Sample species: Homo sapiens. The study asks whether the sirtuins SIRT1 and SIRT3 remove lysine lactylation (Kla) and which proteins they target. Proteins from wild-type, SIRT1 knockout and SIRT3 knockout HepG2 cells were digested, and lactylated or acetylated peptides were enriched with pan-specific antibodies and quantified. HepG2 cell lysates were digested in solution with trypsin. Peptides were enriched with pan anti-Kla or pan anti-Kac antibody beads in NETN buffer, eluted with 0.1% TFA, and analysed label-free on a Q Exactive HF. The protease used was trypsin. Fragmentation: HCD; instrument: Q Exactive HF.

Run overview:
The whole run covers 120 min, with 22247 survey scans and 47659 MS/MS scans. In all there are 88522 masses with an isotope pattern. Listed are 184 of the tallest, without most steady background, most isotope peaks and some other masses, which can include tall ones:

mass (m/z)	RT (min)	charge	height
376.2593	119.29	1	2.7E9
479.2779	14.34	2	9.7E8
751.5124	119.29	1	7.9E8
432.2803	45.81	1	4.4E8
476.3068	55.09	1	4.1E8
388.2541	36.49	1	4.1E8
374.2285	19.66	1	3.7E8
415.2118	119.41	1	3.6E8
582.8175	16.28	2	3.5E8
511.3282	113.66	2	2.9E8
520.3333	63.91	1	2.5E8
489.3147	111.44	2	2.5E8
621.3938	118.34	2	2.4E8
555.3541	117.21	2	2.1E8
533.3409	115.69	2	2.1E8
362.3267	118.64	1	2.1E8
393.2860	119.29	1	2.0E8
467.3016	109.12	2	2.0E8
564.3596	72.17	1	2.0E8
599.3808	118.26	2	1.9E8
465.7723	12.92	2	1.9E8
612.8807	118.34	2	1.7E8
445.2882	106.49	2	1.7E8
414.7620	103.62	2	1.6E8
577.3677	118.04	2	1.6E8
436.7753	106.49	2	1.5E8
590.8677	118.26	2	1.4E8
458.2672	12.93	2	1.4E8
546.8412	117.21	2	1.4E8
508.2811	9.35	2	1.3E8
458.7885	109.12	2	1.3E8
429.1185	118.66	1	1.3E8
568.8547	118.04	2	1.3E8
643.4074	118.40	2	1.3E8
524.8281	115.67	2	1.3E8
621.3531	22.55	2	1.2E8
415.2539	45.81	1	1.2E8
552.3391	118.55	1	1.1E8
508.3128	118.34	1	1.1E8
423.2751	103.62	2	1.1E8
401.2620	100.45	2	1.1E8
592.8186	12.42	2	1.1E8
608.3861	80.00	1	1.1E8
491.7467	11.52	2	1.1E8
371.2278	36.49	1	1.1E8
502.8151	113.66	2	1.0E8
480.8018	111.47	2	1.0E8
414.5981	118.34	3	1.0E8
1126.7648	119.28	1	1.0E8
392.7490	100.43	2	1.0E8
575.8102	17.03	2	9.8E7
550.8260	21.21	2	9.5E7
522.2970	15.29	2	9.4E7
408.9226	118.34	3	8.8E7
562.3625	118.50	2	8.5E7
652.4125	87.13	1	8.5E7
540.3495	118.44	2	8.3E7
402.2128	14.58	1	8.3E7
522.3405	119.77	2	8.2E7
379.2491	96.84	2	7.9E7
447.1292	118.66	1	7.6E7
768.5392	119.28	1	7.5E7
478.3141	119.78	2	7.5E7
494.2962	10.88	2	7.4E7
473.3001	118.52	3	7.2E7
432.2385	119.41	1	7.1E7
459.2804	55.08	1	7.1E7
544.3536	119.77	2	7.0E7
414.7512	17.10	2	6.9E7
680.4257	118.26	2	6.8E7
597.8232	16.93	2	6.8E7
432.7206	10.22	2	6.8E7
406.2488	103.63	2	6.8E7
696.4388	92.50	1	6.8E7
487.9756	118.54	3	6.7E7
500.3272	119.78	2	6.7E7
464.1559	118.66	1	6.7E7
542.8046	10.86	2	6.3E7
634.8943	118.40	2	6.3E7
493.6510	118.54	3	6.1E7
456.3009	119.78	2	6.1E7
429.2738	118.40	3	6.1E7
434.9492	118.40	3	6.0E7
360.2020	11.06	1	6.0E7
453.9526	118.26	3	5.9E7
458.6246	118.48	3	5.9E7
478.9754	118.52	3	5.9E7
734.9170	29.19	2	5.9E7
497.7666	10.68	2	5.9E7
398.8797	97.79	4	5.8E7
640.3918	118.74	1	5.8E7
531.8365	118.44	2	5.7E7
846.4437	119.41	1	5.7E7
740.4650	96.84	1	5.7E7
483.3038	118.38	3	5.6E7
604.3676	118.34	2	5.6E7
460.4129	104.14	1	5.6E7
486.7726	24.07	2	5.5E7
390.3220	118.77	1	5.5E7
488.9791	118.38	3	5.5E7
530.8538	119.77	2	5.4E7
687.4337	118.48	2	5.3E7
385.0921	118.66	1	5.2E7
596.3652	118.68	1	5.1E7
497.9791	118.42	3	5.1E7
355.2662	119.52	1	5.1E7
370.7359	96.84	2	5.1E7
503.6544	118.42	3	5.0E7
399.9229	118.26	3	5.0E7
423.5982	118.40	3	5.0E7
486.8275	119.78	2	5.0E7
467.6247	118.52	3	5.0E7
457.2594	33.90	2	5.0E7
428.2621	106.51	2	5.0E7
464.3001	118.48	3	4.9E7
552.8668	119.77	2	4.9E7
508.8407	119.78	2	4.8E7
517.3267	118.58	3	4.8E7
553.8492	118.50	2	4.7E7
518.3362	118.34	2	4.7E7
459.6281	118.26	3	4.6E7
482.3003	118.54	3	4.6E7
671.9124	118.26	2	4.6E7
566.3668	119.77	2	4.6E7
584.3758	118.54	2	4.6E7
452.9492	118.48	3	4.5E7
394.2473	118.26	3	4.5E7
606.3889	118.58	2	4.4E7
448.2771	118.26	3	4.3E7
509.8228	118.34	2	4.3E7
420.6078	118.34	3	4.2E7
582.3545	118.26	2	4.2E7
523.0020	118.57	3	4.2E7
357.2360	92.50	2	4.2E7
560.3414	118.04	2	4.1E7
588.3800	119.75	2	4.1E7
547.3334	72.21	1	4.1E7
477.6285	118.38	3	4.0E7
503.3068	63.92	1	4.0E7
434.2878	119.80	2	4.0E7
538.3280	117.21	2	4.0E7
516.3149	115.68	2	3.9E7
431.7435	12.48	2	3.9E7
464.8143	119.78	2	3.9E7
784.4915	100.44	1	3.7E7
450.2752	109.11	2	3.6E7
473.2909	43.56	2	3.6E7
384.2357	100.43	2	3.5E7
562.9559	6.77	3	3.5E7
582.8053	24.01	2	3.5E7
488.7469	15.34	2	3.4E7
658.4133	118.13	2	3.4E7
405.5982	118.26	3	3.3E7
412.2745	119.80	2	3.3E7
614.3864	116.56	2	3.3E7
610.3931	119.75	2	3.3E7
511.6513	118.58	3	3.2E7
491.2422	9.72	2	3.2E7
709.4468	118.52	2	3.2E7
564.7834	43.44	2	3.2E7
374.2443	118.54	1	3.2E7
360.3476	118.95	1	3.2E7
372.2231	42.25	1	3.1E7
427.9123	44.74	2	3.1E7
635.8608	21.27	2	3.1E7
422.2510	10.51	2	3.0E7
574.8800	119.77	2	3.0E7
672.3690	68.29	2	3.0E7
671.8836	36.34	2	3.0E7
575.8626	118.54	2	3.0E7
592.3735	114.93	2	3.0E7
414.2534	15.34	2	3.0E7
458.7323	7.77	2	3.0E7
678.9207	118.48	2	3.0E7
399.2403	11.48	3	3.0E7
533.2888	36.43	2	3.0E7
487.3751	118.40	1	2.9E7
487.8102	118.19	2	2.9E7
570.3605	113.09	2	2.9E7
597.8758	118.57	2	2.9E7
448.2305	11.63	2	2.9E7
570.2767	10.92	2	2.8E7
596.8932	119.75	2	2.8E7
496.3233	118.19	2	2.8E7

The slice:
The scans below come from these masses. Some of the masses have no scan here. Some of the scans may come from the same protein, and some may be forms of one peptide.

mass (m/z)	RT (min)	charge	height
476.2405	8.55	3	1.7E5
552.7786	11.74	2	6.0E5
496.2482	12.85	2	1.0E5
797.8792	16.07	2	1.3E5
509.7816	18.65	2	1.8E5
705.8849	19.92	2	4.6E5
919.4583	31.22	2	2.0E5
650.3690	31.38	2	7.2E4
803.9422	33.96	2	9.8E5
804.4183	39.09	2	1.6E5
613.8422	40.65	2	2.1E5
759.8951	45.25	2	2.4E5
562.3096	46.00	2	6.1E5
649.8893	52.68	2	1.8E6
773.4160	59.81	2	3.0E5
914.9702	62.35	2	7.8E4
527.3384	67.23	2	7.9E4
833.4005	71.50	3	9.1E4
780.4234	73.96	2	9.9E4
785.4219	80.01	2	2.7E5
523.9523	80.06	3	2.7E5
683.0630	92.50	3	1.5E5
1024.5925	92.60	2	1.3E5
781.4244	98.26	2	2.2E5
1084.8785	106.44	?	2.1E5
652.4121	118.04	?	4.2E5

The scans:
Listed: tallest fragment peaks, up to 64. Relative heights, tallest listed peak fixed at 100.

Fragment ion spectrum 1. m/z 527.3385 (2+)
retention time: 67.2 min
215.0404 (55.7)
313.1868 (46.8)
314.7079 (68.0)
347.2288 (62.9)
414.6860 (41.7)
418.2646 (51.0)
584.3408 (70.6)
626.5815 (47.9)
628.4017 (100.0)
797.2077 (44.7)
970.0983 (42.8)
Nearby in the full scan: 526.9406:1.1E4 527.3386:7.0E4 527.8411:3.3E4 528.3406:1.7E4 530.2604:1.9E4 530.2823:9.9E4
Annotated peaks:
y2 +K(+72.02)K: 347.2288
y3 +A: 418.2646
y5 +PI: 628.4017
y5++: 314.7079
b3 +QAL: 313.1868
Peptide candidates:
* QALIPIAK(+72.02)K: 0.75
* QALIPIAKK(+72.02): 0.15
The fragments leave the site open.

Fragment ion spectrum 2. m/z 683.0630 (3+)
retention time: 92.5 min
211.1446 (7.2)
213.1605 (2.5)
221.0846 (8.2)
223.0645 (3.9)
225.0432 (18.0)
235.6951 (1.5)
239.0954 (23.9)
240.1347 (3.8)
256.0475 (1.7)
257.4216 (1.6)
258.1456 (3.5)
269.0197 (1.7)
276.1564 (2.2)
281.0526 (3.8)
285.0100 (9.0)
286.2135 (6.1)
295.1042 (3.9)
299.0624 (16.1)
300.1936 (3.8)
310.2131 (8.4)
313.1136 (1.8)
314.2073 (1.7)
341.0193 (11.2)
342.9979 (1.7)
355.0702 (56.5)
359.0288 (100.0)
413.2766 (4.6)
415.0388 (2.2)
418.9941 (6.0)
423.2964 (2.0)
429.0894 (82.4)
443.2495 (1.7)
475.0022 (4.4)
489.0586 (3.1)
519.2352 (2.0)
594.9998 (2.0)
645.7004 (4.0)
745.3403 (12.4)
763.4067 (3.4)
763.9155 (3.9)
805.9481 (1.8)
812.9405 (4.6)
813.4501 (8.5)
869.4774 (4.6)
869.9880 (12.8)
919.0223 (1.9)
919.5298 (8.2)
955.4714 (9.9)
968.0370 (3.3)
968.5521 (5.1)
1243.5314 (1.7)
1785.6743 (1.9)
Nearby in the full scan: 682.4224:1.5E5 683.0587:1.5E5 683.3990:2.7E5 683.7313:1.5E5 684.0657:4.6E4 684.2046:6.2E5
Annotated peaks:
y2 +EK: 276.1564
y4 +NE: 519.2352
y6 +PE: 745.3403
y8 +PL: 955.4714
y12++: 763.4067
y13++ +V: 812.9405
y14++ +I: 869.4774
y15++ +V: 919.0223
b2 +LP: 211.1446
b3 +V: 310.2131
b4 +I: 423.2964
y2-H2O: 258.1456
y12++ isotope: 763.9155
Peptide candidates:
* LPVIVK(+72.02)LEKPLPENEEK: 0.35

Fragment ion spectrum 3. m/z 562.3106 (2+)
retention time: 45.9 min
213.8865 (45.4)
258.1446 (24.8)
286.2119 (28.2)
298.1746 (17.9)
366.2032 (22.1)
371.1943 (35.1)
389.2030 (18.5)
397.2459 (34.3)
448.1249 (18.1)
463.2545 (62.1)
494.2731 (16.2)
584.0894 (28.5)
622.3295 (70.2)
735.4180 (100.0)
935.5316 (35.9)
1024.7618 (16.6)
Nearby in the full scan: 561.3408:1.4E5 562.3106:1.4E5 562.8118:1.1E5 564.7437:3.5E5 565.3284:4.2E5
Annotated peaks:
y4: 494.2731
y5 +Q: 622.3295
y6 +L: 735.4180
y7 +K(+72.02): 935.5316
b3 +TSK(+72.02): 389.2030
b6++ +LQT: 366.2032
b3-H2O: 371.1943
Peptide candidates:
* TSK(+72.02)LQTAFR: 0.90

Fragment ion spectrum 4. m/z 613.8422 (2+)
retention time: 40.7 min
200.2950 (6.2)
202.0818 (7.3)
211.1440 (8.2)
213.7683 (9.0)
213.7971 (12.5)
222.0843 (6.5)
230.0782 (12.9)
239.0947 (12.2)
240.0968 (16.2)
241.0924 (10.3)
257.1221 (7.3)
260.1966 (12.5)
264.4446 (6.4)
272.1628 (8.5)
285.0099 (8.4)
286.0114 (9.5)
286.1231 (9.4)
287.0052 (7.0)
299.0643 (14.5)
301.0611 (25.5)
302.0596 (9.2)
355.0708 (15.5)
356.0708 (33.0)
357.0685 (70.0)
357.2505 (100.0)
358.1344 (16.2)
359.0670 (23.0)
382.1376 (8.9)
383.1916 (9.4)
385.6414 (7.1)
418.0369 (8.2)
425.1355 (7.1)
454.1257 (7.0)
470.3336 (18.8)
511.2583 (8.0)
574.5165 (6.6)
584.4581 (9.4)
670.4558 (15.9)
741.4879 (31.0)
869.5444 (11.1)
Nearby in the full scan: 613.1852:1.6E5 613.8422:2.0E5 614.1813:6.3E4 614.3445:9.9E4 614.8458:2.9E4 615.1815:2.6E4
Annotated peaks:
y2 +LK: 260.1966
y3 +P: 357.2505
y4 +I: 470.3336
y5 +K(+72.02): 670.4558
y6 +A: 741.4879
y7 +Q: 869.5444
b2 +ND: 230.0782
b3 +Q: 358.1344
a2: 202.0818
Peptide candidates:
* NDQQAK(+72.02)IPLK: 0.90

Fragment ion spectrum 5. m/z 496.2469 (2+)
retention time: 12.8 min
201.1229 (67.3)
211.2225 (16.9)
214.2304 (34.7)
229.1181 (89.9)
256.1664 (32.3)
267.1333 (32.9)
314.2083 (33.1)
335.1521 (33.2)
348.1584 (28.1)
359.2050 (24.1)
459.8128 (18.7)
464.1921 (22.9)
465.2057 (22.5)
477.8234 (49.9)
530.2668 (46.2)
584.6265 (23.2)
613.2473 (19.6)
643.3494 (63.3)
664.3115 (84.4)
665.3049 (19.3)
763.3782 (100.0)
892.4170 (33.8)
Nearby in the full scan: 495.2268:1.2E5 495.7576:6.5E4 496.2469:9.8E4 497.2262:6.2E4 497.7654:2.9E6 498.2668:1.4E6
Annotated peaks:
y2 +C(+57.02)R: 335.1521
y3 +E: 464.1921
y4 +K(+72.02): 664.3115
y5 +V: 763.3782
y6 +E: 892.4170
b2 +VE: 229.1181
a2: 201.1229
Peptide candidates:
* VEVK(+72.02)EC(+57.02)R: 0.75

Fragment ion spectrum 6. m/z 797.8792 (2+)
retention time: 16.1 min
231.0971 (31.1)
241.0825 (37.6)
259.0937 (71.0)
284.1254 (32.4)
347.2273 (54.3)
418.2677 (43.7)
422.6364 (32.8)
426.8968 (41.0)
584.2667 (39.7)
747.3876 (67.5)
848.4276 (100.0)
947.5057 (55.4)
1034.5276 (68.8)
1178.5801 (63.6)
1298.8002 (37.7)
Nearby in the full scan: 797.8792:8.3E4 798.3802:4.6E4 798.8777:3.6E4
Annotated peaks:
y2 +K(+72.02)K: 347.2273
y3 +A: 418.2677
y6 +AEE: 747.3876
y7 +T: 848.4276
y8 +V: 947.5057
y9 +S: 1034.5276
y11 +GS: 1178.5801
b2 +EE: 259.0937
b2-H2O: 241.0825
a2: 231.0971
Peptide candidates:
* EEASGSSVTAEEAK(+72.02)K: 0.85

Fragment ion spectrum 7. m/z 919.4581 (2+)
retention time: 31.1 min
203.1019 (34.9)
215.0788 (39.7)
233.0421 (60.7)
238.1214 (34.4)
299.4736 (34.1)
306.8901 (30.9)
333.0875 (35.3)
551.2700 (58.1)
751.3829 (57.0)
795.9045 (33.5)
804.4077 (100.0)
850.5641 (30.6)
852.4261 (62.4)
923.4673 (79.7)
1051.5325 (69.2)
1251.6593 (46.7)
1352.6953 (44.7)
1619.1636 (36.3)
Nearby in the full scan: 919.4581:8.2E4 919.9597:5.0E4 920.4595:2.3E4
Annotated peaks:
y5: 551.2700
y7 +SI: 751.3829
y8 +T: 852.4261
y9 +A: 923.4673
y10 +Q: 1051.5325
y11 +K(+72.02): 1251.6593
y12 +T: 1352.6953
y15++ +PSA: 804.4077
y15-NH3++: 795.9045
a2: 203.1019
Peptide candidates:
* ETPSATK(+72.02)QATSISSETK: 0.90

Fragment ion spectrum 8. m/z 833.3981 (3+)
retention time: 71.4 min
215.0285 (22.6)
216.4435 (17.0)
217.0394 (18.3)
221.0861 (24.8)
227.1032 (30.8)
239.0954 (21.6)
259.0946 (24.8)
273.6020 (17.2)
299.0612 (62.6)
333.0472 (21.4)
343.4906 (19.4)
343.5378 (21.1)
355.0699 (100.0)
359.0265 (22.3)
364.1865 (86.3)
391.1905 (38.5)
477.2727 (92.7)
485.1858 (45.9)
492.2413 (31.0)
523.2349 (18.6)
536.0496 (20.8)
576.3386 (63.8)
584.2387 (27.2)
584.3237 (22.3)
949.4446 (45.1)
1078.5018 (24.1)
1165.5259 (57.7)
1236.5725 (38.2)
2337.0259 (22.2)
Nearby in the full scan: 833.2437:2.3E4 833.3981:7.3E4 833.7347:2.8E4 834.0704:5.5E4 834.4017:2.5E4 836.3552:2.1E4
Annotated peaks:
y3 +SER: 391.1905
y4 +T: 492.2413
y8: 949.4446
y9 +E: 1078.5018
y10 +S: 1165.5259
y11 +A: 1236.5725
b2 +YK(+72.02): 364.1865
b3 +L: 477.2727
b4 +V: 576.3386
PE internal: 227.1032
EE internal: 259.0946
PEEE internal: 485.1858
Peptide candidates:
* YK(+72.02)LVPEEETTASENTEITSER: 0.40

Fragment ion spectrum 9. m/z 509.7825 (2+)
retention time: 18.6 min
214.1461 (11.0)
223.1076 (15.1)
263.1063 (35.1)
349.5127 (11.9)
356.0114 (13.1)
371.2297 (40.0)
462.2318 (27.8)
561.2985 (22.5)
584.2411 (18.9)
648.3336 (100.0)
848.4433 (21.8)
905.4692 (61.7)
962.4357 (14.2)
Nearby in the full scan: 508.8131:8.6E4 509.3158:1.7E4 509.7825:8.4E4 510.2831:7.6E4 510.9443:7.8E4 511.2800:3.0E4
Annotated peaks:
y4: 462.2318
y5 +V: 561.2985
y6 +S: 648.3336
y7 +K(+72.02): 848.4433
y8 +G: 905.4692
b3 +IGK(+72.02): 371.2297
y4-NH3++: 223.1076
Peptide candidates:
* IGK(+72.02)SVTADR: 0.90

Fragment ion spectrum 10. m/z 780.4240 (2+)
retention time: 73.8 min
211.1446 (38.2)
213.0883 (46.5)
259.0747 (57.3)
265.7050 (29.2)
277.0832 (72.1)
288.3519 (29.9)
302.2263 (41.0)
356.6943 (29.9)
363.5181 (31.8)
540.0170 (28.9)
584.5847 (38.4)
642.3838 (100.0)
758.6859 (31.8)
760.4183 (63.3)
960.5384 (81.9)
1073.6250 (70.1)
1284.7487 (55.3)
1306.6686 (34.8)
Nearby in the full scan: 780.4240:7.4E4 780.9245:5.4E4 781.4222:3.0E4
Annotated peaks:
y8: 760.4183
y9 +K(+72.02): 960.5384
y10 +L: 1073.6250
y12++ +PL: 642.3838
b2 +EM(+15.99): 277.0832
b2-CH4SO: 213.0883
b2-H2O: 259.0747
PL internal: 211.1446
Peptide candidates:
* EM(+15.99)PLLK(+72.02)SEVAAGVK: 0.40

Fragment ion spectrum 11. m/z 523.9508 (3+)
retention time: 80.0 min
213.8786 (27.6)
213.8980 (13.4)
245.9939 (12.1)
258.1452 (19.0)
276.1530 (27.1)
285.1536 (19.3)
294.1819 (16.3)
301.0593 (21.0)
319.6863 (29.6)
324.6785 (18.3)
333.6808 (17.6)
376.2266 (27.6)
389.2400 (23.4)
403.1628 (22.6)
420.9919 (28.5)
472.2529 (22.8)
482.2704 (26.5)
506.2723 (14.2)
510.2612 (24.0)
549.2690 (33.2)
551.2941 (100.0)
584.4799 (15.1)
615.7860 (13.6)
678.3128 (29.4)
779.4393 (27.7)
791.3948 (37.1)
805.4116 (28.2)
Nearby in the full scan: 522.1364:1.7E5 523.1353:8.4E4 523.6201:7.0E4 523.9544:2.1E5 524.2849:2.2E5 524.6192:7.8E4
Annotated peaks:
y2 +EK: 276.1530
y3 +L: 389.2400
y4 +C(+57.02): 549.2690
y5 +E: 678.3128
y6 +L: 791.3948
b3 +DK(+72.02)R: 472.2529
b4++ +P: 285.1536
b5++ +P: 333.6808
b6 +I: 779.4393
y2-H2O: 258.1452
b4-H2O: 551.2941
b5-H2O++: 324.6785
LEC(+57.02) internal: 403.1628
Peptide candidates:
* DK(+72.02)RPPILEC(+57.02)LEK: 0.90

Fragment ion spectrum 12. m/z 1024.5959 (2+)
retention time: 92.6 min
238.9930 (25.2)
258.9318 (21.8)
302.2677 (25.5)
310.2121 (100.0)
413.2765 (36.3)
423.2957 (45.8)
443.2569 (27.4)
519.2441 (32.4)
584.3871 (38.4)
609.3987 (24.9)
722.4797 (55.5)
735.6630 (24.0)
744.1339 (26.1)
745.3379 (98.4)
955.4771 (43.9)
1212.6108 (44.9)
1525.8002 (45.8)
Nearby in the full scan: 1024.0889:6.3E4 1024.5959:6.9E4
Annotated peaks:
y4: 519.2441
y6 +PE: 745.3379
y8 +PL: 955.4771
y10 +EK: 1212.6108
y12 +K(+72.02)L: 1525.8002
b3 +LPV: 310.2121
b4 +I: 423.2957
b6 +VK(+72.02): 722.4797
IVK(+72.02) internal: 413.2765
PVIVK(+72.02) internal: 609.3987
Peptide candidates:
* LPVIVK(+72.02)LEKPLPENEEK picked at isotope +1: 0.90

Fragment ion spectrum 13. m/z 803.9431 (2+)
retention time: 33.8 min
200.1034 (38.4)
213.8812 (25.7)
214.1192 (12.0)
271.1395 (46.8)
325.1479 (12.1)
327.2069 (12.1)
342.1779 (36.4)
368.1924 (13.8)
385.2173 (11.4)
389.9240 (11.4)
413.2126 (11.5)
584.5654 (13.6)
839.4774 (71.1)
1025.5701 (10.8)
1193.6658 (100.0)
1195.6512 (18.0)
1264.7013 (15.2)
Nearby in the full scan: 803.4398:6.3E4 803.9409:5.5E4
Annotated peaks:
y7: 839.4774
y9 +SV: 1025.5701
y11 +PA: 1193.6658
y12 +A: 1264.7013
b2 +AQ: 200.1034
b3 +A: 271.1395
b4 +A: 342.1779
b5 +A: 413.2126
b4-NH3: 325.1479
a5: 385.2173
AAA internal: 214.1192
PAQA internal: 368.1924
Peptide candidates:
* AQAAAPASVPAQAPK(+72.02)R picked at isotope +1: 0.40

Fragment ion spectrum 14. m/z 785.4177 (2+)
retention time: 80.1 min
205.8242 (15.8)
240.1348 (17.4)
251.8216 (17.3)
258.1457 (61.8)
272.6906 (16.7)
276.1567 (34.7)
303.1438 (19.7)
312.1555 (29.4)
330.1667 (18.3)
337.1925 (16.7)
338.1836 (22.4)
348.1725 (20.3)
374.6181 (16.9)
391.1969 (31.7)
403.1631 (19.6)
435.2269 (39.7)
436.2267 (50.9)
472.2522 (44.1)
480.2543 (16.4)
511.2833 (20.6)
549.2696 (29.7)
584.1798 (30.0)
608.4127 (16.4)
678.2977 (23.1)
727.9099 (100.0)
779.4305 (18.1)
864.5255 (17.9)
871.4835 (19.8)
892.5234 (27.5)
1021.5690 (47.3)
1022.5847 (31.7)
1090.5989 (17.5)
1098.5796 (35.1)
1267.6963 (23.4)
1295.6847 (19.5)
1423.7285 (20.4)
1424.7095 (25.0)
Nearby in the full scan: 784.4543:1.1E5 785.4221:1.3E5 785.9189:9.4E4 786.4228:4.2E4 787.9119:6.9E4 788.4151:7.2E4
The same neutral mass as scan 11, in a different charge state and at about the same time. Shared peaks include that scan's b3, b6, y2 and y4.
Annotated peaks:
y2 +EK: 276.1567
y4 +C(+57.02)L: 549.2696
y9: 1098.5796
y11++ +K(+72.02)R: 727.9099
b3 +DK(+72.02)R: 472.2522
b6 +PPI: 779.4305
b7 +L: 892.5234
b8 +E: 1021.5690
b8++: 511.2833
b11 +C(+57.02)LE: 1423.7285
y2-H2O: 258.1457
a7: 864.5255
LEC(+57.02) internal: 403.1631
Peptide candidates:
* DK(+72.02)RPPILEC(+57.02)LEK: 0.75

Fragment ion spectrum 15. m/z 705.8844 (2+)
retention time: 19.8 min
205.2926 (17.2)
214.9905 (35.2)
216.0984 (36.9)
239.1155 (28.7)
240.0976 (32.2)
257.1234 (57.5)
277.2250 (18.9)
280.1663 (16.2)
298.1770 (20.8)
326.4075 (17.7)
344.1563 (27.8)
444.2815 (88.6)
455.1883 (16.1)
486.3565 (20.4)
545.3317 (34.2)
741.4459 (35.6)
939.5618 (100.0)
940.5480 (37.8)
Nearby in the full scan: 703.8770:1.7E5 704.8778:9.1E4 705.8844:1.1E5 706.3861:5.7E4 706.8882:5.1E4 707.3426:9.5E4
Annotated peaks:
y3 +PK(+72.02)K: 444.2815
y4 +T: 545.3317
y6 +PV: 741.4459
y8 +PT: 939.5618
b2 +SQ: 216.0984
b3 +Q: 344.1563
b4-NH3: 455.1883
QQ internal: 257.1234
PK(+72.02) internal: 298.1770
Peptide candidates:
* SQQQPTPVTPK(+72.02)K: 0.85
* SQQQPTPVTPKK(+72.02): 0.05
The fragments leave the site open.

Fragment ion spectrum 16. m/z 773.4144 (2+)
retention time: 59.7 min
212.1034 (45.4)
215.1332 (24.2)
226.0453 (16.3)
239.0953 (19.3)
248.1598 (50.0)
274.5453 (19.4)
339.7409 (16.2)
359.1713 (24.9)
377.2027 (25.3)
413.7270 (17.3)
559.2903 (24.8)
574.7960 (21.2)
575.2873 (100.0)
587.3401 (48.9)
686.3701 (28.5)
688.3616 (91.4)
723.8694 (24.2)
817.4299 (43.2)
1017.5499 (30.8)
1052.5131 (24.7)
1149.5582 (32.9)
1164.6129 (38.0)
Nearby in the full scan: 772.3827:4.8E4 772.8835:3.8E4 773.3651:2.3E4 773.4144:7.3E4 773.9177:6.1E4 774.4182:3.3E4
Annotated peaks:
y2 +TK: 248.1598
y3 +E: 377.2027
y5 +PI: 587.3401
y7 +TE: 817.4299
y8 +K(+72.02): 1017.5499
y9 +F: 1164.6129
y11++ +PN: 688.3616
y12++ +A: 723.8694
PN internal: 212.1034
PNF internal: 359.1713
PNFK(+72.02) internal: 559.2903
Peptide candidates:
* VAPNFK(+72.02)TEPIETK: 0.75

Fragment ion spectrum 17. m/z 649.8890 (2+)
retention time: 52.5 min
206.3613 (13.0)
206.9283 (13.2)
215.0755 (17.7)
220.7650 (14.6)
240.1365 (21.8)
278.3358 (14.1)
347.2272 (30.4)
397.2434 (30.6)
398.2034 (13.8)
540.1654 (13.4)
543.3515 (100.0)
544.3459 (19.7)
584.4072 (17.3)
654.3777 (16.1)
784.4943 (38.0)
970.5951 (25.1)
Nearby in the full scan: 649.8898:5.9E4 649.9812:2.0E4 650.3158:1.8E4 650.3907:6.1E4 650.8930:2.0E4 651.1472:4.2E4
Annotated peaks:
y2 +K(+72.02)K: 347.2272
y4 +PV: 543.3515
y6 +LQ: 784.4943
y8 +SV: 970.5951
y5-NH3: 654.3777
b3-H2O: 240.1365
b5-H2O: 398.2034
PVK(+72.02) internal: 397.2434
Peptide candidates:
* VGTASVLQPVK(+72.02)K: 0.35

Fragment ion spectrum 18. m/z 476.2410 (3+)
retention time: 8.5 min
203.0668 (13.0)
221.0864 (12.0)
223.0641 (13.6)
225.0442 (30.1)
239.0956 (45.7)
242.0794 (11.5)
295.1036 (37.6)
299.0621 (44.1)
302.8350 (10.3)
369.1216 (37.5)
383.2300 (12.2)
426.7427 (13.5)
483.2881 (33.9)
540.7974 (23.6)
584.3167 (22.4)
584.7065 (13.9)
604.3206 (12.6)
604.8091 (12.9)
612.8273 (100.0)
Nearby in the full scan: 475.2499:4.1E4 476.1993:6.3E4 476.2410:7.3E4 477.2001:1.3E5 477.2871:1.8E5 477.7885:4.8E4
Annotated peaks:
y5++: 383.2300
y6++ +S: 426.7427
y7++ +L: 483.2881
y8++ +D: 540.7974
y9++ +S: 584.3167
y10++ +G: 612.8273
b2 +DS: 203.0668
y10-NH3++: 604.3206
b3-H2O: 242.0794
Peptide candidates:
* DSGSDLSHRPK(+72.02)R: 0.90

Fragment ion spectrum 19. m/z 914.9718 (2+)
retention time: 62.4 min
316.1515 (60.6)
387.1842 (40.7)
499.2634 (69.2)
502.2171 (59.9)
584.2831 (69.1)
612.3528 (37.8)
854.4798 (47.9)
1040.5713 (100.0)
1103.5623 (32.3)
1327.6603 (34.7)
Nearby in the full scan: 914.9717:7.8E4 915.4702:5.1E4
Annotated peaks:
y4: 499.2634
y5 +I: 612.3528
y7 +LE: 854.4798
y9 +SV: 1040.5713
b2 +K(+72.02)D: 316.1515
b3 +A: 387.1842
b4 +D: 502.2171
Peptide candidates:
* K(+72.02)DADSSISVLEIHSQK: 0.40

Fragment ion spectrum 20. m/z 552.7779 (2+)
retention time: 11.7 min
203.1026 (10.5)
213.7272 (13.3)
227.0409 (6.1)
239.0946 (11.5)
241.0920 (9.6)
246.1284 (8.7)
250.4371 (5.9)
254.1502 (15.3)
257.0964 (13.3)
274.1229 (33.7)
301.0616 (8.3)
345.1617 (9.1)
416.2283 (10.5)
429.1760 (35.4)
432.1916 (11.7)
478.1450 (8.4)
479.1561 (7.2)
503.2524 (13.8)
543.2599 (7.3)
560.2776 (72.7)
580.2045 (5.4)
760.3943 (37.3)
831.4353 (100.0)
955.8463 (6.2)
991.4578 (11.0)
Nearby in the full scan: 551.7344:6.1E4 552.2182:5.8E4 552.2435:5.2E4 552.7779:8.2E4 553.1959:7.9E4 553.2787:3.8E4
Annotated peaks:
y4: 416.2283
y5 +S: 503.2524
y6 +G: 560.2776
y7 +K(+72.02): 760.3943
y8 +A: 831.4353
y9 +C(+57.02): 991.4578
b2 +LC(+57.02): 274.1229
b3 +A: 345.1617
y6-NH3: 543.2599
a2: 246.1284
C(+57.02)AK(+72.02) internal: 432.1916
Peptide candidates:
* LC(+57.02)AK(+72.02)GSGPSR: 0.90

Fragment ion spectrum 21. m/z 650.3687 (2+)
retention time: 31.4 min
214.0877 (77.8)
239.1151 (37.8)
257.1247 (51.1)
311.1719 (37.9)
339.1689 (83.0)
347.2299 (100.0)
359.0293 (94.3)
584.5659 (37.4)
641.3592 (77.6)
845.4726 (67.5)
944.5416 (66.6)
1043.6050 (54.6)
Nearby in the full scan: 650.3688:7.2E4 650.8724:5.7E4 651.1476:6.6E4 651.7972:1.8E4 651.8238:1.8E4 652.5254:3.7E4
Annotated peaks:
y2 +K(+72.02)K: 347.2299
y7: 845.4726
y8 +V: 944.5416
y9 +V: 1043.6050
b2 +QQ: 257.1247
b2-H2O: 239.1151
b3-NH3: 339.1689
parent-H2O++: 641.3592
Peptide candidates:
* QQVVLENAAK(+72.02)K: 0.35
* QQVVLENAAKK(+72.02): 0.05
The fragments leave the site open.

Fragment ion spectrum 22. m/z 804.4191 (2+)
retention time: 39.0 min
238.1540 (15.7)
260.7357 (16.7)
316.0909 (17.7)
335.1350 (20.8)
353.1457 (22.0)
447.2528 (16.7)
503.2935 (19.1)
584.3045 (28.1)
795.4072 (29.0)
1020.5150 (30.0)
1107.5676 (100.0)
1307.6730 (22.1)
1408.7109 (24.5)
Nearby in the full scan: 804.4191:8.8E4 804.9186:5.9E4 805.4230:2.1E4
Annotated peaks:
y4: 503.2935
y8: 1020.5150
y9 +S: 1107.5676
y11 +SI: 1307.6730
y12 +T: 1408.7109
parent-H2O++: 795.4072
Peptide candidates:
* QATSISSETK(+72.02)NTLR: 0.40

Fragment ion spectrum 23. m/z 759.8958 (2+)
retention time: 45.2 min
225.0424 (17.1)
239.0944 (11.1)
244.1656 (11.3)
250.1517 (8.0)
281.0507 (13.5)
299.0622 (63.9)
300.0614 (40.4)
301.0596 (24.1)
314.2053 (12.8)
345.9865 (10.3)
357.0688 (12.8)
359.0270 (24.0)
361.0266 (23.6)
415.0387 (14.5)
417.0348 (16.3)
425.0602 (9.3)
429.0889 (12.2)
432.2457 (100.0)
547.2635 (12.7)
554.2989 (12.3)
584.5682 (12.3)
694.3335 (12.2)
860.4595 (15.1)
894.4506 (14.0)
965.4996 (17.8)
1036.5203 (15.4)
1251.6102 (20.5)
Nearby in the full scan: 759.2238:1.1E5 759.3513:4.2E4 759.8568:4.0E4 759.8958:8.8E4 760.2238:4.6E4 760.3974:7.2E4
Annotated peaks:
y4: 432.2457
y5 +D: 547.2635
y6 +F: 694.3335
y7 +K(+72.02): 894.4506
y8 +A: 965.4996
y9 +A: 1036.5203
y11 +SQ: 1251.6102
b6: 554.2989
b3-H2O: 250.1517
Peptide candidates:
* APVSQAAK(+72.02)FDPSTK: 0.90

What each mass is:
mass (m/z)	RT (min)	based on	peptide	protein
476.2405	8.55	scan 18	DSGSDLSHRPK(+72.02)R	KAT7
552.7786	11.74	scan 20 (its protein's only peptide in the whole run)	LC(+57.02)AK(+72.02)GSGPSR	DDB2 (rests on one peptide)
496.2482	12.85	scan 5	VEVK(+72.02)EC(+57.02)R (uncertain)	RSF1, if the peptide is right
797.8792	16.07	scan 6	EEASGSSVTAEEAK(+72.02)K	XRCC5
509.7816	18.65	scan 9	IGK(+72.02)SVTADR	RSF1
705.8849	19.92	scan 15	SQQQPTPVTPK(+72.02)K (site uncertain)	KAT7
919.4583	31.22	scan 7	ETPSATK(+72.02)QATSISSETK	MSH6
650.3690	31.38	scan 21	QQVVLENAAK(+72.02)K (only a guess)	EXOSC10, if the peptide is right
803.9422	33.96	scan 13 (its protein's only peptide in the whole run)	AQAAAPASVPAQAPK(+72.02)R picked at isotope +1 (only a guess)	RPL29, if the peptide is right (rests on one peptide)
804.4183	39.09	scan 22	QATSISSETK(+72.02)NTLR (only a guess)	MSH6, if the peptide is right
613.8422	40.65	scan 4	NDQQAK(+72.02)IPLK	RSF1
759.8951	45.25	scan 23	APVSQAAK(+72.02)FDPSTK	EXOSC10
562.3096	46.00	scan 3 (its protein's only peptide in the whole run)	TSK(+72.02)LQTAFR	KBTBD2 (rests on one peptide)
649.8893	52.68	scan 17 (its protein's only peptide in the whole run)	VGTASVLQPVK(+72.02)K (only a guess)	QRICH1, if the peptide is right (rests on one peptide)
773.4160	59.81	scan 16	VAPNFK(+72.02)TEPIETK (uncertain)	RSF1, if the peptide is right
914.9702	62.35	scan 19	K(+72.02)DADSSISVLEIHSQK (only a guess)	RSF1, if the peptide is right
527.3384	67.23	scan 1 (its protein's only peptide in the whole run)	QALIPIAK(+72.02)K (site uncertain)	MAP7D3 (rests on one peptide)
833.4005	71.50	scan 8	YK(+72.02)LVPEEETTASENTEITSER (only a guess)	RSF1, if the peptide is right
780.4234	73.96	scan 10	EM(+15.99)PLLK(+72.02)SEVAAGVK (only a guess)	EXOSC10, if the peptide is right
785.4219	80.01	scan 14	DK(+72.02)RPPILEC(+57.02)LEK (uncertain)	RSF1, if the peptide is right
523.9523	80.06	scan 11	DK(+72.02)RPPILEC(+57.02)LEK	RSF1
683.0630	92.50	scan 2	LPVIVK(+72.02)LEKPLPENEEK (only a guess)	RSF1, if the peptide is right
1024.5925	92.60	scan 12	LPVIVK(+72.02)LEKPLPENEEK picked at isotope +1	RSF1
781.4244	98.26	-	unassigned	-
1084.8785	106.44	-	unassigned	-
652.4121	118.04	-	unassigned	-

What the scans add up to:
- Scans 4, 9, 11 and 12: 4 peptides of Remodeling and spacing factor 1 (RSF1, Q96T23). These scans cover residues 78-86, 289-305, 376-385 and 576-587 of its 1441 residues. Scans 2, 5, 8, 14, 16 and 19 may belong here too.
- Scans 15 and 18: 2 peptides of Histone acetyltransferase KAT7 (KAT7, O95251). These scans cover residues 80-91 and 161-172 of its 611 residues.